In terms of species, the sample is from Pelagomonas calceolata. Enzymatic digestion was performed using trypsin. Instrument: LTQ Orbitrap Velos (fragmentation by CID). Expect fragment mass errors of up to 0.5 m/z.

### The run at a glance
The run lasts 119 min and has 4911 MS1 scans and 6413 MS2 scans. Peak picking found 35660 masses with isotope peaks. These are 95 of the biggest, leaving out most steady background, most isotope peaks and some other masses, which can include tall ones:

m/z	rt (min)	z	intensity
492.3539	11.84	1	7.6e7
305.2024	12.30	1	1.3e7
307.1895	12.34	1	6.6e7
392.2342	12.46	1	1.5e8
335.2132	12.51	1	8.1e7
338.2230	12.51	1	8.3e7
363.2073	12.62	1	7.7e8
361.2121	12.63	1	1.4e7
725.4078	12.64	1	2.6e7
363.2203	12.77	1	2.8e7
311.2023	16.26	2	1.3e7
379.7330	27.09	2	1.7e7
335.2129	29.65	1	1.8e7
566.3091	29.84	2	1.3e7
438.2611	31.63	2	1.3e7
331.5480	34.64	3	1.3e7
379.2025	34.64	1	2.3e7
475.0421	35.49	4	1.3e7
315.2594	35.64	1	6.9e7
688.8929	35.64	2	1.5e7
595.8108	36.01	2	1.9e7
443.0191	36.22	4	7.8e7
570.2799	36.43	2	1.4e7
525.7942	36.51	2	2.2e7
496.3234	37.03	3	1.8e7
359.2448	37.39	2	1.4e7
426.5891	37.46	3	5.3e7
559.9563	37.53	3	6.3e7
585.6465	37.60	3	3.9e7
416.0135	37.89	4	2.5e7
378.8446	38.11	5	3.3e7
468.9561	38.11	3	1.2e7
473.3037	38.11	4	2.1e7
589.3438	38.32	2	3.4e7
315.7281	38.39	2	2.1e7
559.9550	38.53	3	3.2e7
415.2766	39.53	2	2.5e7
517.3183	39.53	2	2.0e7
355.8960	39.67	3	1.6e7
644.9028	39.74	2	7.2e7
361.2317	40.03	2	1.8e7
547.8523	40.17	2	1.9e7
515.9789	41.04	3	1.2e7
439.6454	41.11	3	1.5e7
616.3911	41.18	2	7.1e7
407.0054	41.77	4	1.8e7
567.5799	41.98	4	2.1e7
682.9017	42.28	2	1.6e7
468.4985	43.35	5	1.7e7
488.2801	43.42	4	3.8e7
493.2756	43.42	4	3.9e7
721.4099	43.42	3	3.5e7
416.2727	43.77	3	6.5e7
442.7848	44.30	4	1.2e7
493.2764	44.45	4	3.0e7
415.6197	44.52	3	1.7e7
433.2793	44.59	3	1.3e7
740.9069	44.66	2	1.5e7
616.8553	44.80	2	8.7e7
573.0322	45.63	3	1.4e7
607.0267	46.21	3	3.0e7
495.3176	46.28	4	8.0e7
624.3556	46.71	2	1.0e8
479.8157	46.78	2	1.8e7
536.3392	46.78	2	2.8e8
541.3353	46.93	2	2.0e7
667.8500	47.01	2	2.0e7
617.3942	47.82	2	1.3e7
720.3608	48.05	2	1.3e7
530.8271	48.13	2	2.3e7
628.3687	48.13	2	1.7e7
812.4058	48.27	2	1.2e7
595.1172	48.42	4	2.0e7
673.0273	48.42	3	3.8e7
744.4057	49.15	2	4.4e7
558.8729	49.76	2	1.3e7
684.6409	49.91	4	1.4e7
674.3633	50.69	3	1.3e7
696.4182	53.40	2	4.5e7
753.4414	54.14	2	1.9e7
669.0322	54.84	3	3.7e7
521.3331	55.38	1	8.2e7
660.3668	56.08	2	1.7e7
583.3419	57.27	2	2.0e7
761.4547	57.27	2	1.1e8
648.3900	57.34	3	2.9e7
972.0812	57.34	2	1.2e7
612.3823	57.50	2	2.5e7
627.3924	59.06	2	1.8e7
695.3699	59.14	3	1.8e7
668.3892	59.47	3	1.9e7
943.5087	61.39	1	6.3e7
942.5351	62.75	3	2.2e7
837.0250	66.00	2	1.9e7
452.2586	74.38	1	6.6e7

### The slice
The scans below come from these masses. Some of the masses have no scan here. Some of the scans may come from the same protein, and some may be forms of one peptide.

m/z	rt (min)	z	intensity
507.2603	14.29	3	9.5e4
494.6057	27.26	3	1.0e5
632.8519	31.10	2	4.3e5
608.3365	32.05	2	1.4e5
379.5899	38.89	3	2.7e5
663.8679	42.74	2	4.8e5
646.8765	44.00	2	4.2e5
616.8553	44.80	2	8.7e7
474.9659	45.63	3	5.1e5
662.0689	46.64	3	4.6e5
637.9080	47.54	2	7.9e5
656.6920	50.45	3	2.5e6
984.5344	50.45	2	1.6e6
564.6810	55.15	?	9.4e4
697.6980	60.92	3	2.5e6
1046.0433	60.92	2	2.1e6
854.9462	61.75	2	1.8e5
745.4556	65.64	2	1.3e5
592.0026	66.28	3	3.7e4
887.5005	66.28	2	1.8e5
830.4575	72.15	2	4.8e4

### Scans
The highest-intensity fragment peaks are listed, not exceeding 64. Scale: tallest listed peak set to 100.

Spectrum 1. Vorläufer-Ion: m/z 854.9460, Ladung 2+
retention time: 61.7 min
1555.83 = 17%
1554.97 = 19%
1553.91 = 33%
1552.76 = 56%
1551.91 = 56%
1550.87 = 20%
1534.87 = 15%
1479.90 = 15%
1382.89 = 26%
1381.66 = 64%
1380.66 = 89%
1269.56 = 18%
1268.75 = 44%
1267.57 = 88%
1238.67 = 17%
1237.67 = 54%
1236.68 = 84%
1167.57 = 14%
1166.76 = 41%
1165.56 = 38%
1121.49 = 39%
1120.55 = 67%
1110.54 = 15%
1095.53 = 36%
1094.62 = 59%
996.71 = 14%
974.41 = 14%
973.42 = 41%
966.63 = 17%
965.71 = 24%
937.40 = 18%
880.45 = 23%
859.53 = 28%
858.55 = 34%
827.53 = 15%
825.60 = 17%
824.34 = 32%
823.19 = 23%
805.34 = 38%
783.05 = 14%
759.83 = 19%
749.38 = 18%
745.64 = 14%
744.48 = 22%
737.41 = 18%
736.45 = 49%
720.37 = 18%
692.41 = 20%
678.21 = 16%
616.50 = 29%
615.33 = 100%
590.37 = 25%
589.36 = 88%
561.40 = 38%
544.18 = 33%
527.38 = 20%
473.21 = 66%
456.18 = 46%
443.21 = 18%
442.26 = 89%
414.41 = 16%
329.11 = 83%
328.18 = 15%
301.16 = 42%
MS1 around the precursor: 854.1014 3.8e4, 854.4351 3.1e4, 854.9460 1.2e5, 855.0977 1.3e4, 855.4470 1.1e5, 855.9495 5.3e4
Assigned peaks: [(473.21, "y4"), (544.18, "y5 +A"), (615.33, "y6 +A"), (744.48, "y7 +E"), (858.55, "y8 +N"), (973.42, "y9 +D"), (1120.55, "y10 +F"), (1267.57, "y11 +F"), (1380.66, "y12 +L"), (329.11, "b1 +(+229.16)-V"), (442.26, "b2 +L"), (589.36, "b3 +F"), (736.45, "b4 +F"), (1094.62, "b7 +DNE"), (1165.56, "b8 +A"), (1236.68, "b9 +A"), (1534.87, "b12 +PNS"), (301.16, "a1"), (414.41, "a2"), (561.40, "a3"), (443.21, "b2 iso1"), (590.37, "b3 iso1"), (616.50, "y6 iso1"), (737.41, "b4 iso1"), (745.64, "y7 iso1"), (974.41, "y9 iso1"), (1095.53, "b7 iso1"), (1121.49, "y10 iso1"), (1237.67, "b9 iso1"), (1268.75, "y11 iso1"), (1381.66, "y12 iso1")]
Top hit: (+229.16)-VLFFDNEAAPNSR
Estimated probability: 99%
Also possible: none in contention

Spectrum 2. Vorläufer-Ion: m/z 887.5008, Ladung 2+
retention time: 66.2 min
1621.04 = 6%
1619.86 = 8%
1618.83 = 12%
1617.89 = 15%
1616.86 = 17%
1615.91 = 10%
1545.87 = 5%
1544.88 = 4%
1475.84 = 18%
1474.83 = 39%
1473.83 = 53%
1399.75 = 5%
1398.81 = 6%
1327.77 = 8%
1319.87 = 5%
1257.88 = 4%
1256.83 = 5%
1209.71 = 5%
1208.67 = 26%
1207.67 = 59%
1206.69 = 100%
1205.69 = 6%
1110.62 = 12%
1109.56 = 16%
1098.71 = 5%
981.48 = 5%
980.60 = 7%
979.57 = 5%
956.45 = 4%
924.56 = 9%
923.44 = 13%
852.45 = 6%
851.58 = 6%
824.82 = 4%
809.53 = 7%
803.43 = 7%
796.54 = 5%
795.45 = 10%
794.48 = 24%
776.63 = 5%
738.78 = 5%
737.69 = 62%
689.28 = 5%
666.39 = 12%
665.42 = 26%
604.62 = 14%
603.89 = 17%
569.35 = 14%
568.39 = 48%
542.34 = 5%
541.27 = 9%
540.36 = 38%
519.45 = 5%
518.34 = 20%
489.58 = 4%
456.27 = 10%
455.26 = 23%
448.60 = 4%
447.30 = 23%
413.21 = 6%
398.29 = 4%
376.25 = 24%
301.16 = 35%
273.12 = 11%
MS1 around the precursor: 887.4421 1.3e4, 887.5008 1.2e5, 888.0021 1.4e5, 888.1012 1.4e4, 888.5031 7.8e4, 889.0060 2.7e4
Assigned peaks: [(376.25, "y1 +K(+229.16)"), (447.30, "y2 +A"), (518.34, "y3 +A"), (794.48, "y5 +EF"), (923.44, "y6 +E"), (1206.69, "y8 +PW"), (603.89, "y8^2"), (1473.83, "y11 +PGL"), (737.69, "y11^2"), (301.16, "b1 +(+229.16)-A"), (398.29, "b2 +P"), (455.26, "b3 +G"), (568.39, "b4 +L"), (851.58, "b6 +PW"), (980.60, "b7 +E"), (1256.83, "b9 +EF"), (1327.77, "b10 +A"), (1398.81, "b11 +A"), (273.12, "a1"), (540.36, "a4"), (665.42, "y4 or b5"), (1109.56, "y7 or b8"), (519.45, "y3 iso1"), (569.35, "b4 iso1"), (795.45, "y5 iso1"), (924.56, "y6 iso1"), (981.48, "b7 iso1"), (1207.67, "y8 iso1"), (1257.88, "b9 iso1"), (1399.75, "b11 iso1"), (1474.83, "y11 iso1")]
Top hit: (+229.16)-APGLPWEEFAAK(+229.16)
Estimated probability: 99%
Also possible: none in contention

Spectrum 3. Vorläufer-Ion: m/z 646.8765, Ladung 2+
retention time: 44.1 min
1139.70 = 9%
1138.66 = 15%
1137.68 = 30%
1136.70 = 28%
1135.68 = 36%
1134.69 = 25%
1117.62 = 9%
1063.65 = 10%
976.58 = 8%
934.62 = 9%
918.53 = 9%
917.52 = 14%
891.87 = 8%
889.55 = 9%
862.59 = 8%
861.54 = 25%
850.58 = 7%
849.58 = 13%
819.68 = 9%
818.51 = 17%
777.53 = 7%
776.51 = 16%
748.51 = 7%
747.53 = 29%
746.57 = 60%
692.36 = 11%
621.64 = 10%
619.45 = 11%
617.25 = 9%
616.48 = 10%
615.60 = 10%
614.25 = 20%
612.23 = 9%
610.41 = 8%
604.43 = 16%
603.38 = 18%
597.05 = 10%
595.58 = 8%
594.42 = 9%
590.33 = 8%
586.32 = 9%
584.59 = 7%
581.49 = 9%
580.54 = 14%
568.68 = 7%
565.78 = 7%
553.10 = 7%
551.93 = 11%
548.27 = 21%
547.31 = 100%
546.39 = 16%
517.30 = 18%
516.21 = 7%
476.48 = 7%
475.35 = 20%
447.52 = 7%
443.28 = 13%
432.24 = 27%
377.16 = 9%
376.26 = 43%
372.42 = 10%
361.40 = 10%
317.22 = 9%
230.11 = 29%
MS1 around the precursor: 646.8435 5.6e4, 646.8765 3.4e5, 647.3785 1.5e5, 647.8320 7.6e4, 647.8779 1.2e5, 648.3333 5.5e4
Assigned peaks: [(376.26, "y1 +K(+229.16)"), (475.35, "y2 +V"), (546.39, "y3 +A"), (746.57, "y5 +LS"), (861.54, "y6 +D"), (976.58, "y7 +D"), (317.22, "b1 +(+229.16)-S"), (432.24, "b2 +D"), (547.31, "b3 +D"), (818.51, "b6 +LSA"), (917.52, "b7 +V"), (889.55, "a7"), (377.16, "y1 iso1"), (476.48, "y2 iso1"), (548.27, "b3 iso1"), (747.53, "y5 iso1"), (819.68, "b6 iso1"), (862.59, "y6 iso1"), (918.53, "b7 iso1")]
Top hit: (+229.16)-SDDLSAVK(+229.16)
Estimated probability: 99%
Also possible: none in contention

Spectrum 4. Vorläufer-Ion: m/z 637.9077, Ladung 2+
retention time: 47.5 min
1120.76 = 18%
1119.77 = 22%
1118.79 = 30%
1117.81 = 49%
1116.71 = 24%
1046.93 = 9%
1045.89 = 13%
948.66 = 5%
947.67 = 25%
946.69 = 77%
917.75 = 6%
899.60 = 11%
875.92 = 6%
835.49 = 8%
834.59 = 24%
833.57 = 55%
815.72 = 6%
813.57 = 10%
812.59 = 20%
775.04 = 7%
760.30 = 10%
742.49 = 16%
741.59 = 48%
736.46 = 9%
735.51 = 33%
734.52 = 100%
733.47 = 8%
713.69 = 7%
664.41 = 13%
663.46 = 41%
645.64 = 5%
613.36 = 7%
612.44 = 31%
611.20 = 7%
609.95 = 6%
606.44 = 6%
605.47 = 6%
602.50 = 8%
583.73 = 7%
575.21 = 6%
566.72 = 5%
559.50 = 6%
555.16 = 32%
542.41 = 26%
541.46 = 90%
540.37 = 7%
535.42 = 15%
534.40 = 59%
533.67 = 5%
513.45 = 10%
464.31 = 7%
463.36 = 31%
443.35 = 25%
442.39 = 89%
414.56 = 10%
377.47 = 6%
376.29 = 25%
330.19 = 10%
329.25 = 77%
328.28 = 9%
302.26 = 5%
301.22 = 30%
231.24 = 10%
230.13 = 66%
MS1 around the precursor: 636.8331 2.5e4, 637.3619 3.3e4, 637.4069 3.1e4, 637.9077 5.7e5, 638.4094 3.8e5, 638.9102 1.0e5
Assigned peaks: [(376.29, "y1 +K(+229.16)"), (463.36, "y2 +S"), (534.40, "y3 +A"), (663.46, "y4 +E"), (734.52, "y5 +A"), (833.57, "y6 +V"), (946.69, "y7 +L"), (329.25, "b1 +(+229.16)-V"), (442.39, "b2 +L"), (541.46, "b3 +V"), (612.44, "b4 +A"), (741.59, "b5 +E"), (812.59, "b6 +A"), (899.60, "b7 +S"), (301.22, "a1"), (513.45, "a3"), (377.47, "y1 iso1"), (443.35, "b2 iso1"), (464.31, "y2 iso1"), (535.42, "y3 iso1"), (542.41, "b3 iso1"), (613.36, "b4 iso1"), (664.41, "y4 iso1"), (735.51, "y5 iso1"), (742.49, "b5 iso1"), (813.57, "b6 iso1"), (834.59, "y6 iso1"), (947.67, "y7 iso1")]
Top hit: (+229.16)-VLVAEASK(+229.16)
Estimated probability: 99%
Also possible: none in contention

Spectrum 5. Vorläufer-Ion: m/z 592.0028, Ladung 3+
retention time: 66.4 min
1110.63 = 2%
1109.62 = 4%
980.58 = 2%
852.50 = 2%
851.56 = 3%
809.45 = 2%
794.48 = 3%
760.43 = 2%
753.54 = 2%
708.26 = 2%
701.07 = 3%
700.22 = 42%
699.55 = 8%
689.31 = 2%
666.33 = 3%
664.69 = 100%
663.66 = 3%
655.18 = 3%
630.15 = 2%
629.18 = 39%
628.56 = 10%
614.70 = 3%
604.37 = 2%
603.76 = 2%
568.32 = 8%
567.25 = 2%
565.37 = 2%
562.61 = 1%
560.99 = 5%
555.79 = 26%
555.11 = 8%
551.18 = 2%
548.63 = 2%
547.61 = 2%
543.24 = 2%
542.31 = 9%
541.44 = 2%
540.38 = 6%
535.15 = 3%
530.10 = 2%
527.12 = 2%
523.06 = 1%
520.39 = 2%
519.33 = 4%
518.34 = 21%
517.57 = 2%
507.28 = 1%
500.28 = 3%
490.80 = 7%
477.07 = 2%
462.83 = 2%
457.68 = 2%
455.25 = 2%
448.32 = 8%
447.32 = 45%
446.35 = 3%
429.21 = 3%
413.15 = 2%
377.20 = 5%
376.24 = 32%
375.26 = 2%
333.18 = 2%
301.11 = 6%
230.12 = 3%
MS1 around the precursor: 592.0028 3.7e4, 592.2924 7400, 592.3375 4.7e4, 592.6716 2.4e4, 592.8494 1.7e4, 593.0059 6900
The same neutral mass as scan 2, at another charge and at about the same time. Recurring here: that scan's b3, b4, b6, b7, y1, y2, y3 and y5.
Assigned peaks: [(376.24, "y1 +K(+229.16)"), (447.32, "y2 +A"), (518.34, "y3 +A"), (794.48, "y5 +EF"), (301.11, "b1 +(+229.16)-A"), (455.25, "b3 +PG"), (568.32, "b4 +L"), (851.56, "b6 +PW"), (980.58, "b7 +E"), (490.80, "b7^2"), (629.18, "b9^2 +EF"), (664.69, "b10^2 +A"), (700.22, "b11^2 +A"), (540.38, "a4"), (555.79, "y7^2 or b8^2"), (377.20, "y1 iso1"), (448.32, "y2 iso1"), (519.33, "y3 iso1"), (852.50, "b6 iso1")]
Top hit: (+229.16)-APGLPWEEFAAK(+229.16)
Estimated probability: 99%
Also possible: none in contention

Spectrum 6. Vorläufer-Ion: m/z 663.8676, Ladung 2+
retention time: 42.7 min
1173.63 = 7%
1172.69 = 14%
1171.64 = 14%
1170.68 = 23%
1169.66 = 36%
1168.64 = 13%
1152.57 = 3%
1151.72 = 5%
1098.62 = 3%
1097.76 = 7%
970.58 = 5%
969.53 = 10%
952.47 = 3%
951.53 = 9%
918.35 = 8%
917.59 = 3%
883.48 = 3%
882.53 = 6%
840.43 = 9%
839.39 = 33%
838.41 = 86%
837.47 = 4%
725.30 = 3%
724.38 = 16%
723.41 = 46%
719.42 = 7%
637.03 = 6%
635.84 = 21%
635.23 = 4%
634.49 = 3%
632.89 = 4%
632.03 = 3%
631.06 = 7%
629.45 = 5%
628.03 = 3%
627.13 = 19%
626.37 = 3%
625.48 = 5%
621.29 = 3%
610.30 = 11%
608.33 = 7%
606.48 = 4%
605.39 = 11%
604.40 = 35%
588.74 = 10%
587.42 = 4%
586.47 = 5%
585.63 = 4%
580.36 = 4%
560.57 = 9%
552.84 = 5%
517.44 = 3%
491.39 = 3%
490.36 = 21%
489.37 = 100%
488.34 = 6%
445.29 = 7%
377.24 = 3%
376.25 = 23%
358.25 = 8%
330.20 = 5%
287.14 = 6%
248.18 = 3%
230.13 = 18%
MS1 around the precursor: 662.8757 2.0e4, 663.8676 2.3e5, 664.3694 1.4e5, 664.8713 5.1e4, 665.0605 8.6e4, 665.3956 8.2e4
Assigned peaks: [(376.25, "y1 +K(+229.16)"), (489.37, "y2 +I"), (604.40, "y3 +D"), (719.42, "y4 +D"), (882.53, "y5 +Y"), (969.53, "y6 +S"), (287.14, "b1 +(+229.16)-G"), (358.25, "b2 +A"), (445.29, "b3 +S"), (608.33, "b4 +Y"), (723.41, "b5 +D"), (838.41, "b6 +D"), (586.47, "y3-H2O"), (330.20, "a2"), (580.36, "a4"), (951.53, "b7 or y6-H2O"), (377.24, "y1 iso1"), (490.36, "y2 iso1"), (605.39, "y3 iso1"), (724.38, "b5 iso1"), (839.39, "b6 iso1"), (883.48, "y5 iso1"), (970.58, "y6 iso1")]
Top hit: (+229.16)-GASYDDIK(+229.16)
Estimated probability: 99%
Also possible: none in contention

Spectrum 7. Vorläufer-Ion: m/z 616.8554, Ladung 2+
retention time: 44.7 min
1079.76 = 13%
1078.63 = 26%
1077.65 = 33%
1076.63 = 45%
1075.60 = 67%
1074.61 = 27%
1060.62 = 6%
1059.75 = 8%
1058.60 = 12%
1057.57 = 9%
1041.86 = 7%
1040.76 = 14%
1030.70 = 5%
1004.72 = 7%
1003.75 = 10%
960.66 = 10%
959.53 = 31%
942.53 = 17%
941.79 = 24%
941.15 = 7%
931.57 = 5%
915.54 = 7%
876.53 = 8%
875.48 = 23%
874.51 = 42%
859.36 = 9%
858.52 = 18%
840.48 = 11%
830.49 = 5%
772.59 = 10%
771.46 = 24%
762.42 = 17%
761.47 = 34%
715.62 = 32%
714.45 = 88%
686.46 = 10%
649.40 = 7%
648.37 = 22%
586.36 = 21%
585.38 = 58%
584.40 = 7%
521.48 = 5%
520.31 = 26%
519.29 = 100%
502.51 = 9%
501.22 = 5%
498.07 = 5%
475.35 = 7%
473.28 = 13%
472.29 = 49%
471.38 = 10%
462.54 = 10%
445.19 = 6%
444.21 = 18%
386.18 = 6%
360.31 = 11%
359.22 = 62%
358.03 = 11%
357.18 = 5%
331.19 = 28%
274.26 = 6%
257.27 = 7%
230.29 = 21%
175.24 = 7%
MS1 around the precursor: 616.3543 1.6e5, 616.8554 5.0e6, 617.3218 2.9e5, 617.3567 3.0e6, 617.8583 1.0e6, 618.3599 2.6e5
Assigned peaks: [(175.24, "y1 +R"), (274.26, "y2 +V"), (519.29, "y5 +GST"), (648.37, "y6 +E"), (761.47, "y7 +L"), (874.51, "y8 +I"), (359.22, "b1 +(+229.16)-E"), (472.29, "b2 +I"), (585.38, "b3 +L"), (714.45, "b4 +E"), (771.46, "b5 +G"), (858.52, "b6 +S"), (959.53, "b7 +T"), (1058.60, "b8 +V"), (257.27, "y2-NH3"), (357.18, "y3-H2O"), (501.22, "y5-H2O"), (840.48, "b6-H2O"), (331.19, "a1"), (686.46, "a4"), (830.49, "a6"), (931.57, "a7"), (1030.70, "a8"), (444.21, "a2 or y4-H2O"), (360.31, "b1 iso1"), (473.28, "b2 iso1"), (520.31, "y5 iso1"), (586.36, "b3 iso1"), (649.40, "y6 iso1"), (715.62, "b4 iso1"), (762.42, "y7 iso1"), (772.59, "b5 iso1"), (859.36, "b6 iso1"), (875.48, "y8 iso1"), (960.66, "b7 iso1"), (1059.75, "b8 iso1")]
Top hit: (+229.16)-EILEGSTVR
Estimated probability: 99%
Also possible: none in contention

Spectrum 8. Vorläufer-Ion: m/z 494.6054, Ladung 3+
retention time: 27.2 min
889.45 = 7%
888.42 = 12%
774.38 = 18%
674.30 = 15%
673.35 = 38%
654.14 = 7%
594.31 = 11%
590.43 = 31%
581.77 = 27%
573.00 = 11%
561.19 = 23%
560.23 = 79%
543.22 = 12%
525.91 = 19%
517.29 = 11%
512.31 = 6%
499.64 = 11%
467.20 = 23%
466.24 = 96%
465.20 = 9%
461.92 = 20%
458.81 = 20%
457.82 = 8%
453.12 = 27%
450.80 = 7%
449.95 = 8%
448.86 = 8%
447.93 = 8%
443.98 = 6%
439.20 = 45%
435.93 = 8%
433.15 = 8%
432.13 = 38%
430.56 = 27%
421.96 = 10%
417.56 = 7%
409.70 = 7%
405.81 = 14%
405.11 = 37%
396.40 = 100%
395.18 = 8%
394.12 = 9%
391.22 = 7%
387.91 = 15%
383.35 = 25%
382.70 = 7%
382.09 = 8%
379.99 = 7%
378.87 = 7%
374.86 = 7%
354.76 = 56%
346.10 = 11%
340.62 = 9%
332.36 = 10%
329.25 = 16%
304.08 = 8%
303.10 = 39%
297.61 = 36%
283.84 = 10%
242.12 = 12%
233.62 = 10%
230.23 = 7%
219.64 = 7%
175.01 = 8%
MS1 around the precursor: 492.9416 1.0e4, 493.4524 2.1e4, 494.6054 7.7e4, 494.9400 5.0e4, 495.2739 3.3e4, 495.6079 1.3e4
Assigned peaks: [(175.01, "y1 +R"), (303.10, "y2 +Q"), (432.13, "y3 +E"), (560.23, "y4 +Q"), (673.35, "y5 +L"), (774.38, "y6 +T"), (387.91, "y6^2"), (888.42, "y7 +N"), (329.25, "b1 +(+229.16)-V"), (466.24, "b2 +H"), (233.62, "b2^2"), (594.31, "b3 +Q"), (297.61, "b3^2"), (354.76, "b4^2 +N"), (405.11, "b5^2 +T"), (461.92, "b6^2 +L"), (525.91, "b7^2 +Q"), (590.43, "b8^2 +E"), (543.22, "y4-NH3"), (396.40, "b5-H2O^2"), (433.15, "y3 iso1"), (467.20, "b2 iso1"), (561.19, "y4 iso1"), (674.30, "y5 iso1"), (889.45, "y7 iso1")]
Top hit: (+229.16)-VHQNTLQEQR
Estimated probability: 99%
Also possible: none in contention

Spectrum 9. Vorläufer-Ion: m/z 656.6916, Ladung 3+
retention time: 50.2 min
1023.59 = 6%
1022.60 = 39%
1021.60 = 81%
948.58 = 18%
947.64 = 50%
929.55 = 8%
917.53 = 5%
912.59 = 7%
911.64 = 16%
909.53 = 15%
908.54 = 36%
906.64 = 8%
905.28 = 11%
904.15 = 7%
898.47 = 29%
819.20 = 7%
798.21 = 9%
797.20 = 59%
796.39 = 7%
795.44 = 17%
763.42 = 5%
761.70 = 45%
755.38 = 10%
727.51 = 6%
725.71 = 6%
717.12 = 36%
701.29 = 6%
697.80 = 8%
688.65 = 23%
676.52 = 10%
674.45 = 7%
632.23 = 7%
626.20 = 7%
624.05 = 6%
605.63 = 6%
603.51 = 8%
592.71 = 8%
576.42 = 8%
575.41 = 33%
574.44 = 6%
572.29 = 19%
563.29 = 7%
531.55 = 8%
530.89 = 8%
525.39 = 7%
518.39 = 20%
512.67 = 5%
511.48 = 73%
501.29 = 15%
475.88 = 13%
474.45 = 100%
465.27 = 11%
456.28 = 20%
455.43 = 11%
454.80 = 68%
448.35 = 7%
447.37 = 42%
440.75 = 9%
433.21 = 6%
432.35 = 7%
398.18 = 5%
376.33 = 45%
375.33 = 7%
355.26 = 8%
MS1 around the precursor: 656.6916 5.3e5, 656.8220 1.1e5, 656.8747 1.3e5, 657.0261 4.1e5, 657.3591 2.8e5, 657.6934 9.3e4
Assigned peaks: [(376.33, "y1 +K(+229.16)"), (447.37, "y2 +A"), (518.39, "y3 +A"), (575.41, "y4 +G"), (676.52, "y5 +T"), (763.42, "y6 +S"), (947.64, "y8 +PS"), (474.45, "y8^2"), (530.89, "y9^2 +I"), (795.44, "b5"), (908.54, "b6 +I"), (1021.60, "b7 +I"), (511.48, "b7^2"), (603.51, "b9^2 +PS"), (761.70, "b13^2"), (797.20, "b14^2 +A"), (929.55, "y8-H2O"), (688.65, "b11-H2O^2"), (501.29, "y3-NH3 or b3-NH3"), (717.12, "b12-H2O^2 or y12-H2O^2"), (448.35, "y2 iso1"), (576.42, "y4 iso1"), (796.39, "b5 iso1"), (909.53, "b6 iso1"), (948.58, "y8 iso1"), (1022.60, "b7 iso1")]
Top hit: (+229.16)-GAC(+57.02)YNIIPSSTGAAK(+229.16)
Estimated probability: 99%
Also possible: none in contention

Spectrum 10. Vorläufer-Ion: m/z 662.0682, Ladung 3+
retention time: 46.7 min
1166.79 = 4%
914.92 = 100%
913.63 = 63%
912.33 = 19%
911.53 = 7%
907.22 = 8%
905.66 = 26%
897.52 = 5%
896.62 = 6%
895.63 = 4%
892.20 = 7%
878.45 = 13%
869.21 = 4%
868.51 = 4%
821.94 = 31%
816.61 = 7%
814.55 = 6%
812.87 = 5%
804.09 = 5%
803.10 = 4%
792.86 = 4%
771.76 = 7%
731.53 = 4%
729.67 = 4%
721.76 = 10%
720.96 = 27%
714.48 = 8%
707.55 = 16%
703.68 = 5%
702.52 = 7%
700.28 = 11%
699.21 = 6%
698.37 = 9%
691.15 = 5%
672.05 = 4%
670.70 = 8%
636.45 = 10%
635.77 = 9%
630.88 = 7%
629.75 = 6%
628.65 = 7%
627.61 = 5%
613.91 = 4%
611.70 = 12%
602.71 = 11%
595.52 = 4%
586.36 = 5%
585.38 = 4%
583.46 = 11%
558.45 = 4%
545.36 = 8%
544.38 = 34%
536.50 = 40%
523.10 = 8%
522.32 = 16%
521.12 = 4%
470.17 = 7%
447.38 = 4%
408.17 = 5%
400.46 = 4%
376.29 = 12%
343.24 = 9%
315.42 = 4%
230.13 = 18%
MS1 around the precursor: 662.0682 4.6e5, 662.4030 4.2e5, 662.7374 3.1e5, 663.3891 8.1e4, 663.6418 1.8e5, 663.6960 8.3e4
Assigned peaks: [(376.29, "y1 +K(+229.16)"), (447.38, "y2 +A"), (544.38, "y3 +P"), (702.52, "y5 +GT"), (816.61, "y6 +N"), (913.63, "y7 +P"), (635.77, "y8^2 +K(+229.16)"), (700.28, "y9^2 +Q"), (821.94, "y11^2 +GW"), (343.24, "b1 +(+229.16)-L"), (586.36, "b3 +GW"), (714.48, "b4 +Q"), (536.50, "b5^2 +K(+229.16)"), (720.96, "b9^2"), (558.45, "a3"), (545.36, "y3 iso1")]
Top hit: (+229.16)-LGWQK(+229.16)PNGTPAK(+229.16)
Estimated probability: 99%
Also possible: none in contention

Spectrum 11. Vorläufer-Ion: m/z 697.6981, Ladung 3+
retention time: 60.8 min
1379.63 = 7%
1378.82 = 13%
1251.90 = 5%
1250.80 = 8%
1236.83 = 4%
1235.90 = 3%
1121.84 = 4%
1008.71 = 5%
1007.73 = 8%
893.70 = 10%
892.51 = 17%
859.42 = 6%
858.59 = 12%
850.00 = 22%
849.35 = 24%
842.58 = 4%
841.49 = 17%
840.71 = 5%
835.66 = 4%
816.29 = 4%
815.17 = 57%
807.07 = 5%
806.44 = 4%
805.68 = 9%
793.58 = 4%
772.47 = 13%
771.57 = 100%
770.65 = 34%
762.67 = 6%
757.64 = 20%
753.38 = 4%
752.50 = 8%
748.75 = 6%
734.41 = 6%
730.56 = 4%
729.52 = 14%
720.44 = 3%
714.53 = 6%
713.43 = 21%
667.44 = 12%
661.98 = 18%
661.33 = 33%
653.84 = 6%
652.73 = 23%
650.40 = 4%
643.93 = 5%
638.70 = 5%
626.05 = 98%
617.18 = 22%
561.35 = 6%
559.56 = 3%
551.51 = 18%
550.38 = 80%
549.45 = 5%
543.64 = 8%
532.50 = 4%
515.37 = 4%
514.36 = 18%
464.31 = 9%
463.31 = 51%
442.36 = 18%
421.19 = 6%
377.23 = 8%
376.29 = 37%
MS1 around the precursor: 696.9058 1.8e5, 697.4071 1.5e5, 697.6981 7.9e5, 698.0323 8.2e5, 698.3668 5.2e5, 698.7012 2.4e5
Assigned peaks: [(376.29, "y1 +K(+229.16)"), (463.31, "y2 +S"), (550.38, "y3 +S"), (713.43, "y4 +Y"), (770.65, "y5 +G"), (841.49, "y6 +A"), (442.36, "b2 +(+229.16)-LV"), (729.52, "b4 +TW"), (892.51, "b5 +Y"), (561.35, "b7^2 +DN"), (626.05, "b8^2 +E"), (661.33, "b9^2 +A"), (1378.82, "b10 +G"), (771.57, "b11^2 +Y"), (815.17, "b12^2 +S"), (858.59, "b13^2 +S"), (752.50, "y5-H2O"), (849.35, "b13-H2O^2"), (377.23, "y1 iso1"), (464.31, "y2 iso1"), (551.51, "y3 iso1"), (714.53, "y4 iso1"), (730.56, "b4 iso1"), (842.58, "y6 iso1"), (893.70, "b5 iso1"), (1379.63, "b10 iso1")]
Top hit: (+229.16)-LVTWYDNEAGYSSK(+229.16)
Estimated probability: 99%
Also possible: none in contention

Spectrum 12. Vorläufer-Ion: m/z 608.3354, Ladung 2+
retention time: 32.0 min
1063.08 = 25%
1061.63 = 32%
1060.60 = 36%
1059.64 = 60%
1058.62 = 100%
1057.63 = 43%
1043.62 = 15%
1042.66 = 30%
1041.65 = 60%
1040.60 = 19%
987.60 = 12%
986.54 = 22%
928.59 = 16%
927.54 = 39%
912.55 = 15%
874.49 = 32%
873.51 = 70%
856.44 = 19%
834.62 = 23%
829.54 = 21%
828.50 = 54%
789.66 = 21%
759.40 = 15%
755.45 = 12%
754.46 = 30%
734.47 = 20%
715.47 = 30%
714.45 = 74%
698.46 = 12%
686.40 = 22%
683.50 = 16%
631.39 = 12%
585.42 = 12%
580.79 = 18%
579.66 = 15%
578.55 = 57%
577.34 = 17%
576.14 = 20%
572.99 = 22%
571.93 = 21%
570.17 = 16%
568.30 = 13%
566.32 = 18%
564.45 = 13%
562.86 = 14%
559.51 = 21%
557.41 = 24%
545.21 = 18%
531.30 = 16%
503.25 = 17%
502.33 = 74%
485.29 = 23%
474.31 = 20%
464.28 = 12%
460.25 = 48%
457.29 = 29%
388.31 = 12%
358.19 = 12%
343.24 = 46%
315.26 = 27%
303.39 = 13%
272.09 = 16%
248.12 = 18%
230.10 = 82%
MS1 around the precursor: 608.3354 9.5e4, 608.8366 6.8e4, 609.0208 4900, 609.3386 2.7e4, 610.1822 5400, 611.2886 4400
Assigned peaks: [(388.31, "y3 +VNR"), (502.33, "y4 +N"), (631.39, "y5 +E"), (759.40, "y6 +Q"), (873.51, "y7 +N"), (343.24, "b1 +(+229.16)-I"), (457.29, "b2 +N"), (585.42, "b3 +Q"), (714.45, "b4 +E"), (828.50, "b5 +N"), (927.54, "b6 +V"), (1041.65, "b7 +N"), (485.29, "y4-NH3"), (856.44, "y7-NH3"), (568.30, "b3-NH3"), (315.26, "a1"), (557.41, "a3"), (686.40, "a4"), (503.25, "y4 iso1"), (715.47, "b4 iso1"), (829.54, "b5 iso1"), (874.49, "y7 iso1"), (928.59, "b6 iso1"), (1042.66, "b7 iso1")]
Top hit: (+229.16)-INQENVNR
Estimated probability: 99%
Also possible: none in contention

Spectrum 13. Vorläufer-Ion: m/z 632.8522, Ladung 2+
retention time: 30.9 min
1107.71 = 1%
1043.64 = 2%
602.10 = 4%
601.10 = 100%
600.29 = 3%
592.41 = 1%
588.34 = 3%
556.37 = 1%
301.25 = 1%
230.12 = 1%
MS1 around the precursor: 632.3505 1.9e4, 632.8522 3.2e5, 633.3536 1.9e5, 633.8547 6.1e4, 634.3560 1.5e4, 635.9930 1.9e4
Assigned peaks: [(301.25, "b1 +(+229.16)-A"), (588.34, "b4 +ASE")]
Top hit: (+229.16)-AASEGPM(+15.99)K(+229.16)
Estimated probability: 90%
Also possible: none in contention

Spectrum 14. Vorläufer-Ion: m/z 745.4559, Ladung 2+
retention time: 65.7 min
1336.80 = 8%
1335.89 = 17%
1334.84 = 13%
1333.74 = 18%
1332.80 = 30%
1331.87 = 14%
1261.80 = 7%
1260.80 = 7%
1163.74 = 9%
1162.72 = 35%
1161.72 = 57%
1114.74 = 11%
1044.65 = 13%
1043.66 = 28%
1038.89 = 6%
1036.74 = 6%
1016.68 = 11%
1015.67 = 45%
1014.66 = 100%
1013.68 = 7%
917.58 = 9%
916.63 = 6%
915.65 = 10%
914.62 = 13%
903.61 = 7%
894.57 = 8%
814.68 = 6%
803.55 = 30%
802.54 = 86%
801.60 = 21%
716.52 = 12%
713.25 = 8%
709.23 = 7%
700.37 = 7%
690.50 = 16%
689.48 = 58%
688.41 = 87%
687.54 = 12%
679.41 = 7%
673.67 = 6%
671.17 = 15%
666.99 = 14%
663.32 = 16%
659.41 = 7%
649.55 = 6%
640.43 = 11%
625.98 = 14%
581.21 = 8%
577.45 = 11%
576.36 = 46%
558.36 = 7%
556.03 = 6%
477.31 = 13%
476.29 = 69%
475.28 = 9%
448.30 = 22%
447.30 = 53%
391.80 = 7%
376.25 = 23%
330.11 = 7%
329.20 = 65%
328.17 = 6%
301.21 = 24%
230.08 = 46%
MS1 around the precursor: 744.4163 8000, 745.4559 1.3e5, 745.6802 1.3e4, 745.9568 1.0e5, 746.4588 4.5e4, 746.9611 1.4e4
Assigned peaks: [(376.25, "y1 +K(+229.16)"), (447.30, "y2 +A"), (576.36, "y3 +E"), (689.48, "y4 +I"), (802.54, "y5 +L"), (917.58, "y6 +D"), (1014.66, "y7 +P"), (1161.72, "y8 +F"), (329.20, "b1 +(+229.16)-V"), (476.29, "b2 +F"), (688.41, "b4 +PD"), (801.60, "b5 +L"), (914.62, "b6 +I"), (1043.66, "b7 +E"), (1114.74, "b8 +A"), (558.36, "y3-H2O"), (301.21, "a1"), (477.31, "b2 iso1"), (577.45, "y3 iso1"), (690.50, "y4 iso1"), (803.55, "y5 iso1"), (915.65, "b6 iso1"), (1015.67, "y7 iso1"), (1044.65, "b7 iso1"), (1162.72, "y8 iso1")]
Top hit: (+229.16)-VFPDLIEAK(+229.16)
Estimated probability: 99%
Also possible: none in contention

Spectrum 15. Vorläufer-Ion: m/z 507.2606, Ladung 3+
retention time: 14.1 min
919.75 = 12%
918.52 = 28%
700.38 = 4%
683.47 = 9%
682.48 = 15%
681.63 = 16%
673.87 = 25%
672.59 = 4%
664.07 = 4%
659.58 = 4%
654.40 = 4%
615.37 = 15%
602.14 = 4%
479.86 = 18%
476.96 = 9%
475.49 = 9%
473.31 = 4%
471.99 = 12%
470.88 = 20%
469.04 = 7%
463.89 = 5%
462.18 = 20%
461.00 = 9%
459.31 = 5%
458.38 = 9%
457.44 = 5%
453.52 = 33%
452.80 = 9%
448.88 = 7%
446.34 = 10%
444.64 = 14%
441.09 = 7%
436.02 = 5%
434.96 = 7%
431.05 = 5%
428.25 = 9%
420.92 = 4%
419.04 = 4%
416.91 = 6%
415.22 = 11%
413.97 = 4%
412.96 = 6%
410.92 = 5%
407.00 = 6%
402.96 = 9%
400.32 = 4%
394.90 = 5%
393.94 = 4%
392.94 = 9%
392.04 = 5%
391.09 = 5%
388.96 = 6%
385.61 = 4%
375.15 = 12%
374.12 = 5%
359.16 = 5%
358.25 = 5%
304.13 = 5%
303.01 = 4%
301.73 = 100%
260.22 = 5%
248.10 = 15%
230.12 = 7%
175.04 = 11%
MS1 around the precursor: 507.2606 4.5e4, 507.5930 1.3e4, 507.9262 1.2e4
Assigned peaks: [(175.04, "y1 +R"), (304.13, "y2 +E"), (375.15, "y3 +A"), (301.73, "y5^2 +AR"), (359.16, "y6^2 +D"), (402.96, "y7^2 +S"), (453.52, "y8^2 +T"), (415.22, "b2 +(+229.16)-AN"), (615.37, "b4 +AE"), (918.52, "b7 +TSD"), (458.38, "a3")]
Top hit: (+229.16)-ANAETSDARAER
Estimated probability: 95%
Also possible: none in contention

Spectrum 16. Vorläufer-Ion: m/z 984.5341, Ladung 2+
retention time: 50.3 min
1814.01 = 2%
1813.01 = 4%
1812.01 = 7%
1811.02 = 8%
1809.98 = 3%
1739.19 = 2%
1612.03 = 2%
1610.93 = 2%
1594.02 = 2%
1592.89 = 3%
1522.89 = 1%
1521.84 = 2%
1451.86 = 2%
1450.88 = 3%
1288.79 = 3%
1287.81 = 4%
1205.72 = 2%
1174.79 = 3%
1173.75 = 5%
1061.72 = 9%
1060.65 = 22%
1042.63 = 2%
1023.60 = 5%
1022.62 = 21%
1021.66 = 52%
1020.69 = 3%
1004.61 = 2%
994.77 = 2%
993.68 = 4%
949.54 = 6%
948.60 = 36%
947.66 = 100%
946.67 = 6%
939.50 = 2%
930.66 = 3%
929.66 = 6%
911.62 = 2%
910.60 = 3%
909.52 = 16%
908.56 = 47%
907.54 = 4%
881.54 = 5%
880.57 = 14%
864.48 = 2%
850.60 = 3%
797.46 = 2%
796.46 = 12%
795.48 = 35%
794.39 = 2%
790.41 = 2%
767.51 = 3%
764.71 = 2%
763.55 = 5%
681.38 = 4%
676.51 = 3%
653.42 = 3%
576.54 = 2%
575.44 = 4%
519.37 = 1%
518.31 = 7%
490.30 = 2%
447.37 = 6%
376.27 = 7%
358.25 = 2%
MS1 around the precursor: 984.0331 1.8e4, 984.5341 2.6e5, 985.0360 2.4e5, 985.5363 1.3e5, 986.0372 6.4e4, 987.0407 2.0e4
Same neutral mass as scan 9, in a different charge state and at about the same time. Recurring here: scan 9's b6, b7, y1, y2, y4, y5, y6 and y8.
Assigned peaks: [(376.27, "y1 +K(+229.16)"), (447.37, "y2 +A"), (575.44, "y4 +GA"), (676.51, "y5 +T"), (763.55, "y6 +S"), (850.60, "y7 +S"), (947.66, "y8 +P"), (1060.65, "y9 +I"), (1173.75, "y10 +I"), (1287.81, "y11 +N"), (1610.93, "y13 +C(+57.02)Y"), (681.38, "b4"), (795.48, "b5 +N"), (908.56, "b6 +I"), (1021.66, "b7 +I"), (1205.72, "b9 +PS"), (1521.84, "b13"), (929.66, "y8-H2O"), (1042.63, "y9-H2O"), (1004.61, "b7-NH3"), (490.30, "a3"), (653.42, "a4"), (767.51, "a5"), (880.57, "a6"), (993.68, "a7"), (576.54, "y4 iso1"), (764.71, "y6 iso1"), (796.46, "b5 iso1"), (909.52, "b6 iso1"), (948.60, "y8 iso1"), (1022.62, "b7 iso1"), (1061.72, "y9 iso1"), (1174.79, "y10 iso1"), (1288.79, "y11 iso1"), (1522.89, "b13 iso1"), (1612.03, "y13 iso1")]
Top hit: (+229.16)-GAC(+57.02)YNIIPSSTGAAK(+229.16)
Estimated probability: 99%
Also possible: none in contention

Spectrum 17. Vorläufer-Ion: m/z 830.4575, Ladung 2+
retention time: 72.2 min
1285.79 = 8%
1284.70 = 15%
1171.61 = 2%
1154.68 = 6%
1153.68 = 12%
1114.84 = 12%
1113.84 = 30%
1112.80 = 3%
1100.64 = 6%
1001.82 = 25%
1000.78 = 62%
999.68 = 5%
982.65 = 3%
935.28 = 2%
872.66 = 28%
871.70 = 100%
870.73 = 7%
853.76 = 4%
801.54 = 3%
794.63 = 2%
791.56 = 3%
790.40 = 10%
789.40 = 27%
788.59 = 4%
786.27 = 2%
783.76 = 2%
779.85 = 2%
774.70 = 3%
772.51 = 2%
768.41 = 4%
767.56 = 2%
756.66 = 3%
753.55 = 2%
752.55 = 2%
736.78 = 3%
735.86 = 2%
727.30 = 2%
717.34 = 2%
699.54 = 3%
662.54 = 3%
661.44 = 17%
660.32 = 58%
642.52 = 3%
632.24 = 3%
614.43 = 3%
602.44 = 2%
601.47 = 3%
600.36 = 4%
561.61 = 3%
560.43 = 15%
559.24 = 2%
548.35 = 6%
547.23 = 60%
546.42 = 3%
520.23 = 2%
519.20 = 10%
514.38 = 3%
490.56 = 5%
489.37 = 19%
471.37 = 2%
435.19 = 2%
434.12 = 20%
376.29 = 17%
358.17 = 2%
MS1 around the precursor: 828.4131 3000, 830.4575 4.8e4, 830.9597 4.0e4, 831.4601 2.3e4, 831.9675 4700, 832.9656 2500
Assigned peaks: [(376.29, "y1 +K(+229.16)"), (489.37, "y2 +L"), (560.43, "y3 +A"), (661.44, "y4 +T"), (774.70, "y5 +L"), (871.70, "y6 +P"), (1000.78, "y7 +E"), (1113.84, "y8 +I"), (434.12, "b3 +(+42.01)-M(+15.99)ED"), (547.23, "b4 +I"), (660.32, "b5 +I"), (789.40, "b6 +E"), (1100.64, "b9 +PLT"), (1171.61, "b10 +A"), (1284.70, "b11 +L"), (471.37, "y2-H2O"), (756.66, "y5-H2O"), (982.65, "y7-H2O"), (1153.68, "b10-H2O"), (519.20, "a4"), (632.24, "a5"), (435.19, "b3 iso1"), (490.56, "y2 iso1"), (548.35, "b4 iso1"), (561.61, "y3 iso1"), (662.54, "y4 iso1"), (790.40, "b6 iso1"), (872.66, "y6 iso1"), (1001.82, "y7 iso1"), (1114.84, "y8 iso1"), (1154.68, "b10-H2O iso1"), (1285.79, "b11 iso1")]
Top hit: (+42.01)-M(+15.99)EDIIEPLTALK(+229.16)
Estimated probability: 99%
Also possible: none in contention

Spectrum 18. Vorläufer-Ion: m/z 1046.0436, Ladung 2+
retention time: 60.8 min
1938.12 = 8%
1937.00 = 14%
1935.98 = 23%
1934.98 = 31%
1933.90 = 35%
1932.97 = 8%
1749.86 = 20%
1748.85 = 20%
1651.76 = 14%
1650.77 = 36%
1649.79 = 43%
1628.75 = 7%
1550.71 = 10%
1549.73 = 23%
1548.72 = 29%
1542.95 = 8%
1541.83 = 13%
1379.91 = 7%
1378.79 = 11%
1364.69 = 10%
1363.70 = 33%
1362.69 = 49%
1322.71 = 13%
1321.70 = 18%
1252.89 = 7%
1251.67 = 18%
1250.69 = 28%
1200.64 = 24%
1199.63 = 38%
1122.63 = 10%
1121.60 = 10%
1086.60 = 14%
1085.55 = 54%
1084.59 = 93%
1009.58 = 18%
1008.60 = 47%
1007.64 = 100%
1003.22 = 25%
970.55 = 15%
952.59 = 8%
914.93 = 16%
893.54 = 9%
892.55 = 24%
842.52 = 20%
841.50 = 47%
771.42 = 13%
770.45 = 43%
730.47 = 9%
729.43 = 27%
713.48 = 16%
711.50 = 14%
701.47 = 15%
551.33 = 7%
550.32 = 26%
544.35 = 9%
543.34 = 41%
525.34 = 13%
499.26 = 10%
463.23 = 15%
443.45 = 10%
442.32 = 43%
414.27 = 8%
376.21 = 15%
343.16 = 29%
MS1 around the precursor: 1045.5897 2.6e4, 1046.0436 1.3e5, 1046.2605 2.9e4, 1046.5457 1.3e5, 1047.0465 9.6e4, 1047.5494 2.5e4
The same neutral mass as scan 11, at another charge and at about the same time. Recurring here: that scan's b5, b10, y1, y2, y3, y4, y5 and y6.
Assigned peaks: [(376.21, "y1 +K(+229.16)"), (463.23, "y2 +S"), (550.32, "y3 +S"), (713.48, "y4 +Y"), (770.45, "y5 +G"), (841.50, "y6 +A"), (970.55, "y7 +E"), (1084.59, "y8 +N"), (1199.63, "y9 +D"), (1362.69, "y10 +Y"), (1548.72, "y11 +W"), (1649.79, "y12 +T"), (1748.85, "y13 +V"), (343.16, "b1 +(+229.16)-L"), (442.32, "b2 +V"), (543.34, "b3 +T"), (729.43, "b4 +W"), (892.55, "b5 +Y"), (1007.64, "b6 +D"), (1121.60, "b7 +N"), (1250.69, "b8 +E"), (1321.70, "b9 +A"), (1378.79, "b10 +G"), (1541.83, "b11 +Y"), (1628.75, "b12 +S"), (952.59, "y7-H2O"), (525.34, "b3-H2O"), (711.50, "b4-H2O"), (414.27, "a2"), (701.47, "a4"), (443.45, "b2 iso1"), (544.35, "b3 iso1"), (551.33, "y3 iso1"), (730.47, "b4 iso1"), (771.42, "y5 iso1"), (842.52, "y6 iso1"), (893.54, "b5 iso1"), (1008.60, "b6 iso1"), (1085.55, "y8 iso1"), (1200.64, "y9 iso1"), (1251.67, "b8 iso1"), (1322.71, "b9 iso1"), (1363.70, "y10 iso1"), (1379.91, "b10 iso1"), (1542.95, "b11 iso1"), (1549.73, "y11 iso1"), (1650.77, "y12 iso1"), (1749.86, "y13 iso1")]
Top hit: (+229.16)-LVTWYDNEAGYSSK(+229.16)
Estimated probability: 99%
Also possible: none in contention

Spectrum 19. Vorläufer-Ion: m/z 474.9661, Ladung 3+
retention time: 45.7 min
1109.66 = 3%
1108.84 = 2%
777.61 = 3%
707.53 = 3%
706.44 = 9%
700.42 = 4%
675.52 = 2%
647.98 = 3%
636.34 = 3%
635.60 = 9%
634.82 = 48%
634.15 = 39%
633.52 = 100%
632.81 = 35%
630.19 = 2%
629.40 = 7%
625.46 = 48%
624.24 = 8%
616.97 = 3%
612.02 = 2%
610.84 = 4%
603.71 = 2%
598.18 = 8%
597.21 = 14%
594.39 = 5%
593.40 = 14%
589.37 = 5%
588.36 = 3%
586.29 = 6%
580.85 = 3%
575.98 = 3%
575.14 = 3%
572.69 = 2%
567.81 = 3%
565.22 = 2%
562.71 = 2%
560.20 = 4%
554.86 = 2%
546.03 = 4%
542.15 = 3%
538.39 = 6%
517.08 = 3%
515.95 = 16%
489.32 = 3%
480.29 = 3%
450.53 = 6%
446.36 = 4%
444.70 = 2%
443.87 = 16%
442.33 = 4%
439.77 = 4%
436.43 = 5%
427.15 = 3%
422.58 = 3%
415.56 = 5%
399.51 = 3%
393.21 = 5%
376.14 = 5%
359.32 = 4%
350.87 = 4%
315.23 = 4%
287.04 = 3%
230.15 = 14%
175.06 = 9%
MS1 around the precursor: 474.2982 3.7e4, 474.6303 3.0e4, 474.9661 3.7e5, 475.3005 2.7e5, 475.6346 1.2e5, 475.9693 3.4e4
Assigned peaks: [(175.06, "y1 +R"), (589.37, "y3 +GK(+229.16)"), (359.32, "y5^2 +AG"), (515.95, "y8^2 +SLL"), (393.21, "b1 +(+229.16)-Y"), (480.29, "b2 +S"), (593.40, "b3 +L"), (706.44, "b4 +L"), (446.36, "b7^2 +AGG"), (629.40, "y4-NH3"), (700.42, "y5-NH3"), (594.39, "b3 iso1"), (707.53, "b4 iso1")]
Top hit: (+229.16)-YSLLAGGK(+229.16)R
Estimated probability: 90%
Also possible: none in contention

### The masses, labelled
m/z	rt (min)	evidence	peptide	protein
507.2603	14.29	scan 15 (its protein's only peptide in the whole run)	(+229.16)-ANAETSDARAER	DUF3668 domain-containing protein (A0A7S4E889) (rests on one peptide)
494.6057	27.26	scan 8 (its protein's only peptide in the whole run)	(+229.16)-VHQNTLQEQR	Uncharacterized protein (A0A7S3ZK66) (rests on one peptide)
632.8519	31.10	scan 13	(+229.16)-AASEGPM(+15.99)K(+229.16)	glyceraldehyde-3-phosphate dehydrogenase (phosphorylating) (A0A8J2WJN6)
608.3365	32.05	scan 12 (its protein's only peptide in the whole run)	(+229.16)-INQENVNR	Uncharacterized protein (A0A8J2WVS5) (rests on one peptide)
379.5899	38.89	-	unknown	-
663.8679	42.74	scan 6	(+229.16)-GASYDDIK(+229.16)	glyceraldehyde-3-phosphate dehydrogenase (phosphorylating) (A0A8J2WJN6)
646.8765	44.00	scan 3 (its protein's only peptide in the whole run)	(+229.16)-SDDLSAVK(+229.16)	SPX domain-containing protein (A0A8J2SU84) (rests on one peptide)
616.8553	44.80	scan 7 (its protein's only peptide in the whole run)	(+229.16)-EILEGSTVR	ATPase F1/V1/A1 complex alpha/beta subunit N-terminal domain-containing protein (A0A7S4E463) (rests on one peptide)
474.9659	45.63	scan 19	(+229.16)-YSLLAGGK(+229.16)R	glyceraldehyde-3-phosphate dehydrogenase (phosphorylating) (A0A8J2WJN6)
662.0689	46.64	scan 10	(+229.16)-LGWQK(+229.16)PNGTPAK(+229.16)	Uncharacterized protein (A0A8J2WHH5)
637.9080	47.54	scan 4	(+229.16)-VLVAEASK(+229.16)	Uncharacterized protein (A0A8J2WHH5)
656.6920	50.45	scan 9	(+229.16)-GAC(+57.02)YNIIPSSTGAAK(+229.16)	glyceraldehyde-3-phosphate dehydrogenase (phosphorylating) (A0A8J2WJN6)
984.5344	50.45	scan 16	(+229.16)-GAC(+57.02)YNIIPSSTGAAK(+229.16)	glyceraldehyde-3-phosphate dehydrogenase (phosphorylating) (A0A8J2WJN6)
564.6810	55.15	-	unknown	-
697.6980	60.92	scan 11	(+229.16)-LVTWYDNEAGYSSK(+229.16)	glyceraldehyde-3-phosphate dehydrogenase (phosphorylating) (A0A8J2WJN6)
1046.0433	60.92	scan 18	(+229.16)-LVTWYDNEAGYSSK(+229.16)	glyceraldehyde-3-phosphate dehydrogenase (phosphorylating) (A0A8J2WJN6)
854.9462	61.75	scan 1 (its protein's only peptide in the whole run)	(+229.16)-VLFFDNEAAPNSR	sn-1-specific diacylglycerol lipase (A0A7S4A1D0) (rests on one peptide)
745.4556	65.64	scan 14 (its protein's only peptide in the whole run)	(+229.16)-VFPDLIEAK(+229.16)	Carrier domain-containing protein (A0A8J2X310) (rests on one peptide)
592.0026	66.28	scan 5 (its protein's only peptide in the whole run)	(+229.16)-APGLPWEEFAAK(+229.16)	Uncharacterized protein (A0A7S4A3K5) (rests on one peptide)
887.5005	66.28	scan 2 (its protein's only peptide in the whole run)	(+229.16)-APGLPWEEFAAK(+229.16)	Uncharacterized protein (A0A7S4A3K5) (rests on one peptide)
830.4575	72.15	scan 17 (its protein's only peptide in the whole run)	(+42.01)-M(+15.99)EDIIEPLTALK(+229.16)	HTH araC/xylS-type domain-containing protein (A0A7S4E969) (rests on one peptide)

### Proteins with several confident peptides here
- Scans 4 and 10: 2 peptides of Uncharacterized protein (PECAL_2P16660, A0A8J2WHH5). These scans cover residues 113-124 and 204-211 of its 211 residues.
- Scans 6, 9, 11, 13, 16, 18 and 19: 5 peptides of glyceraldehyde-3-phosphate dehydrogenase (phosphorylating) (PECAL_3P12750, A0A8J2WJN6). These scans cover residues 90-98, 552-566, 603-610, 615-622 and 661-674 of its 686 residues.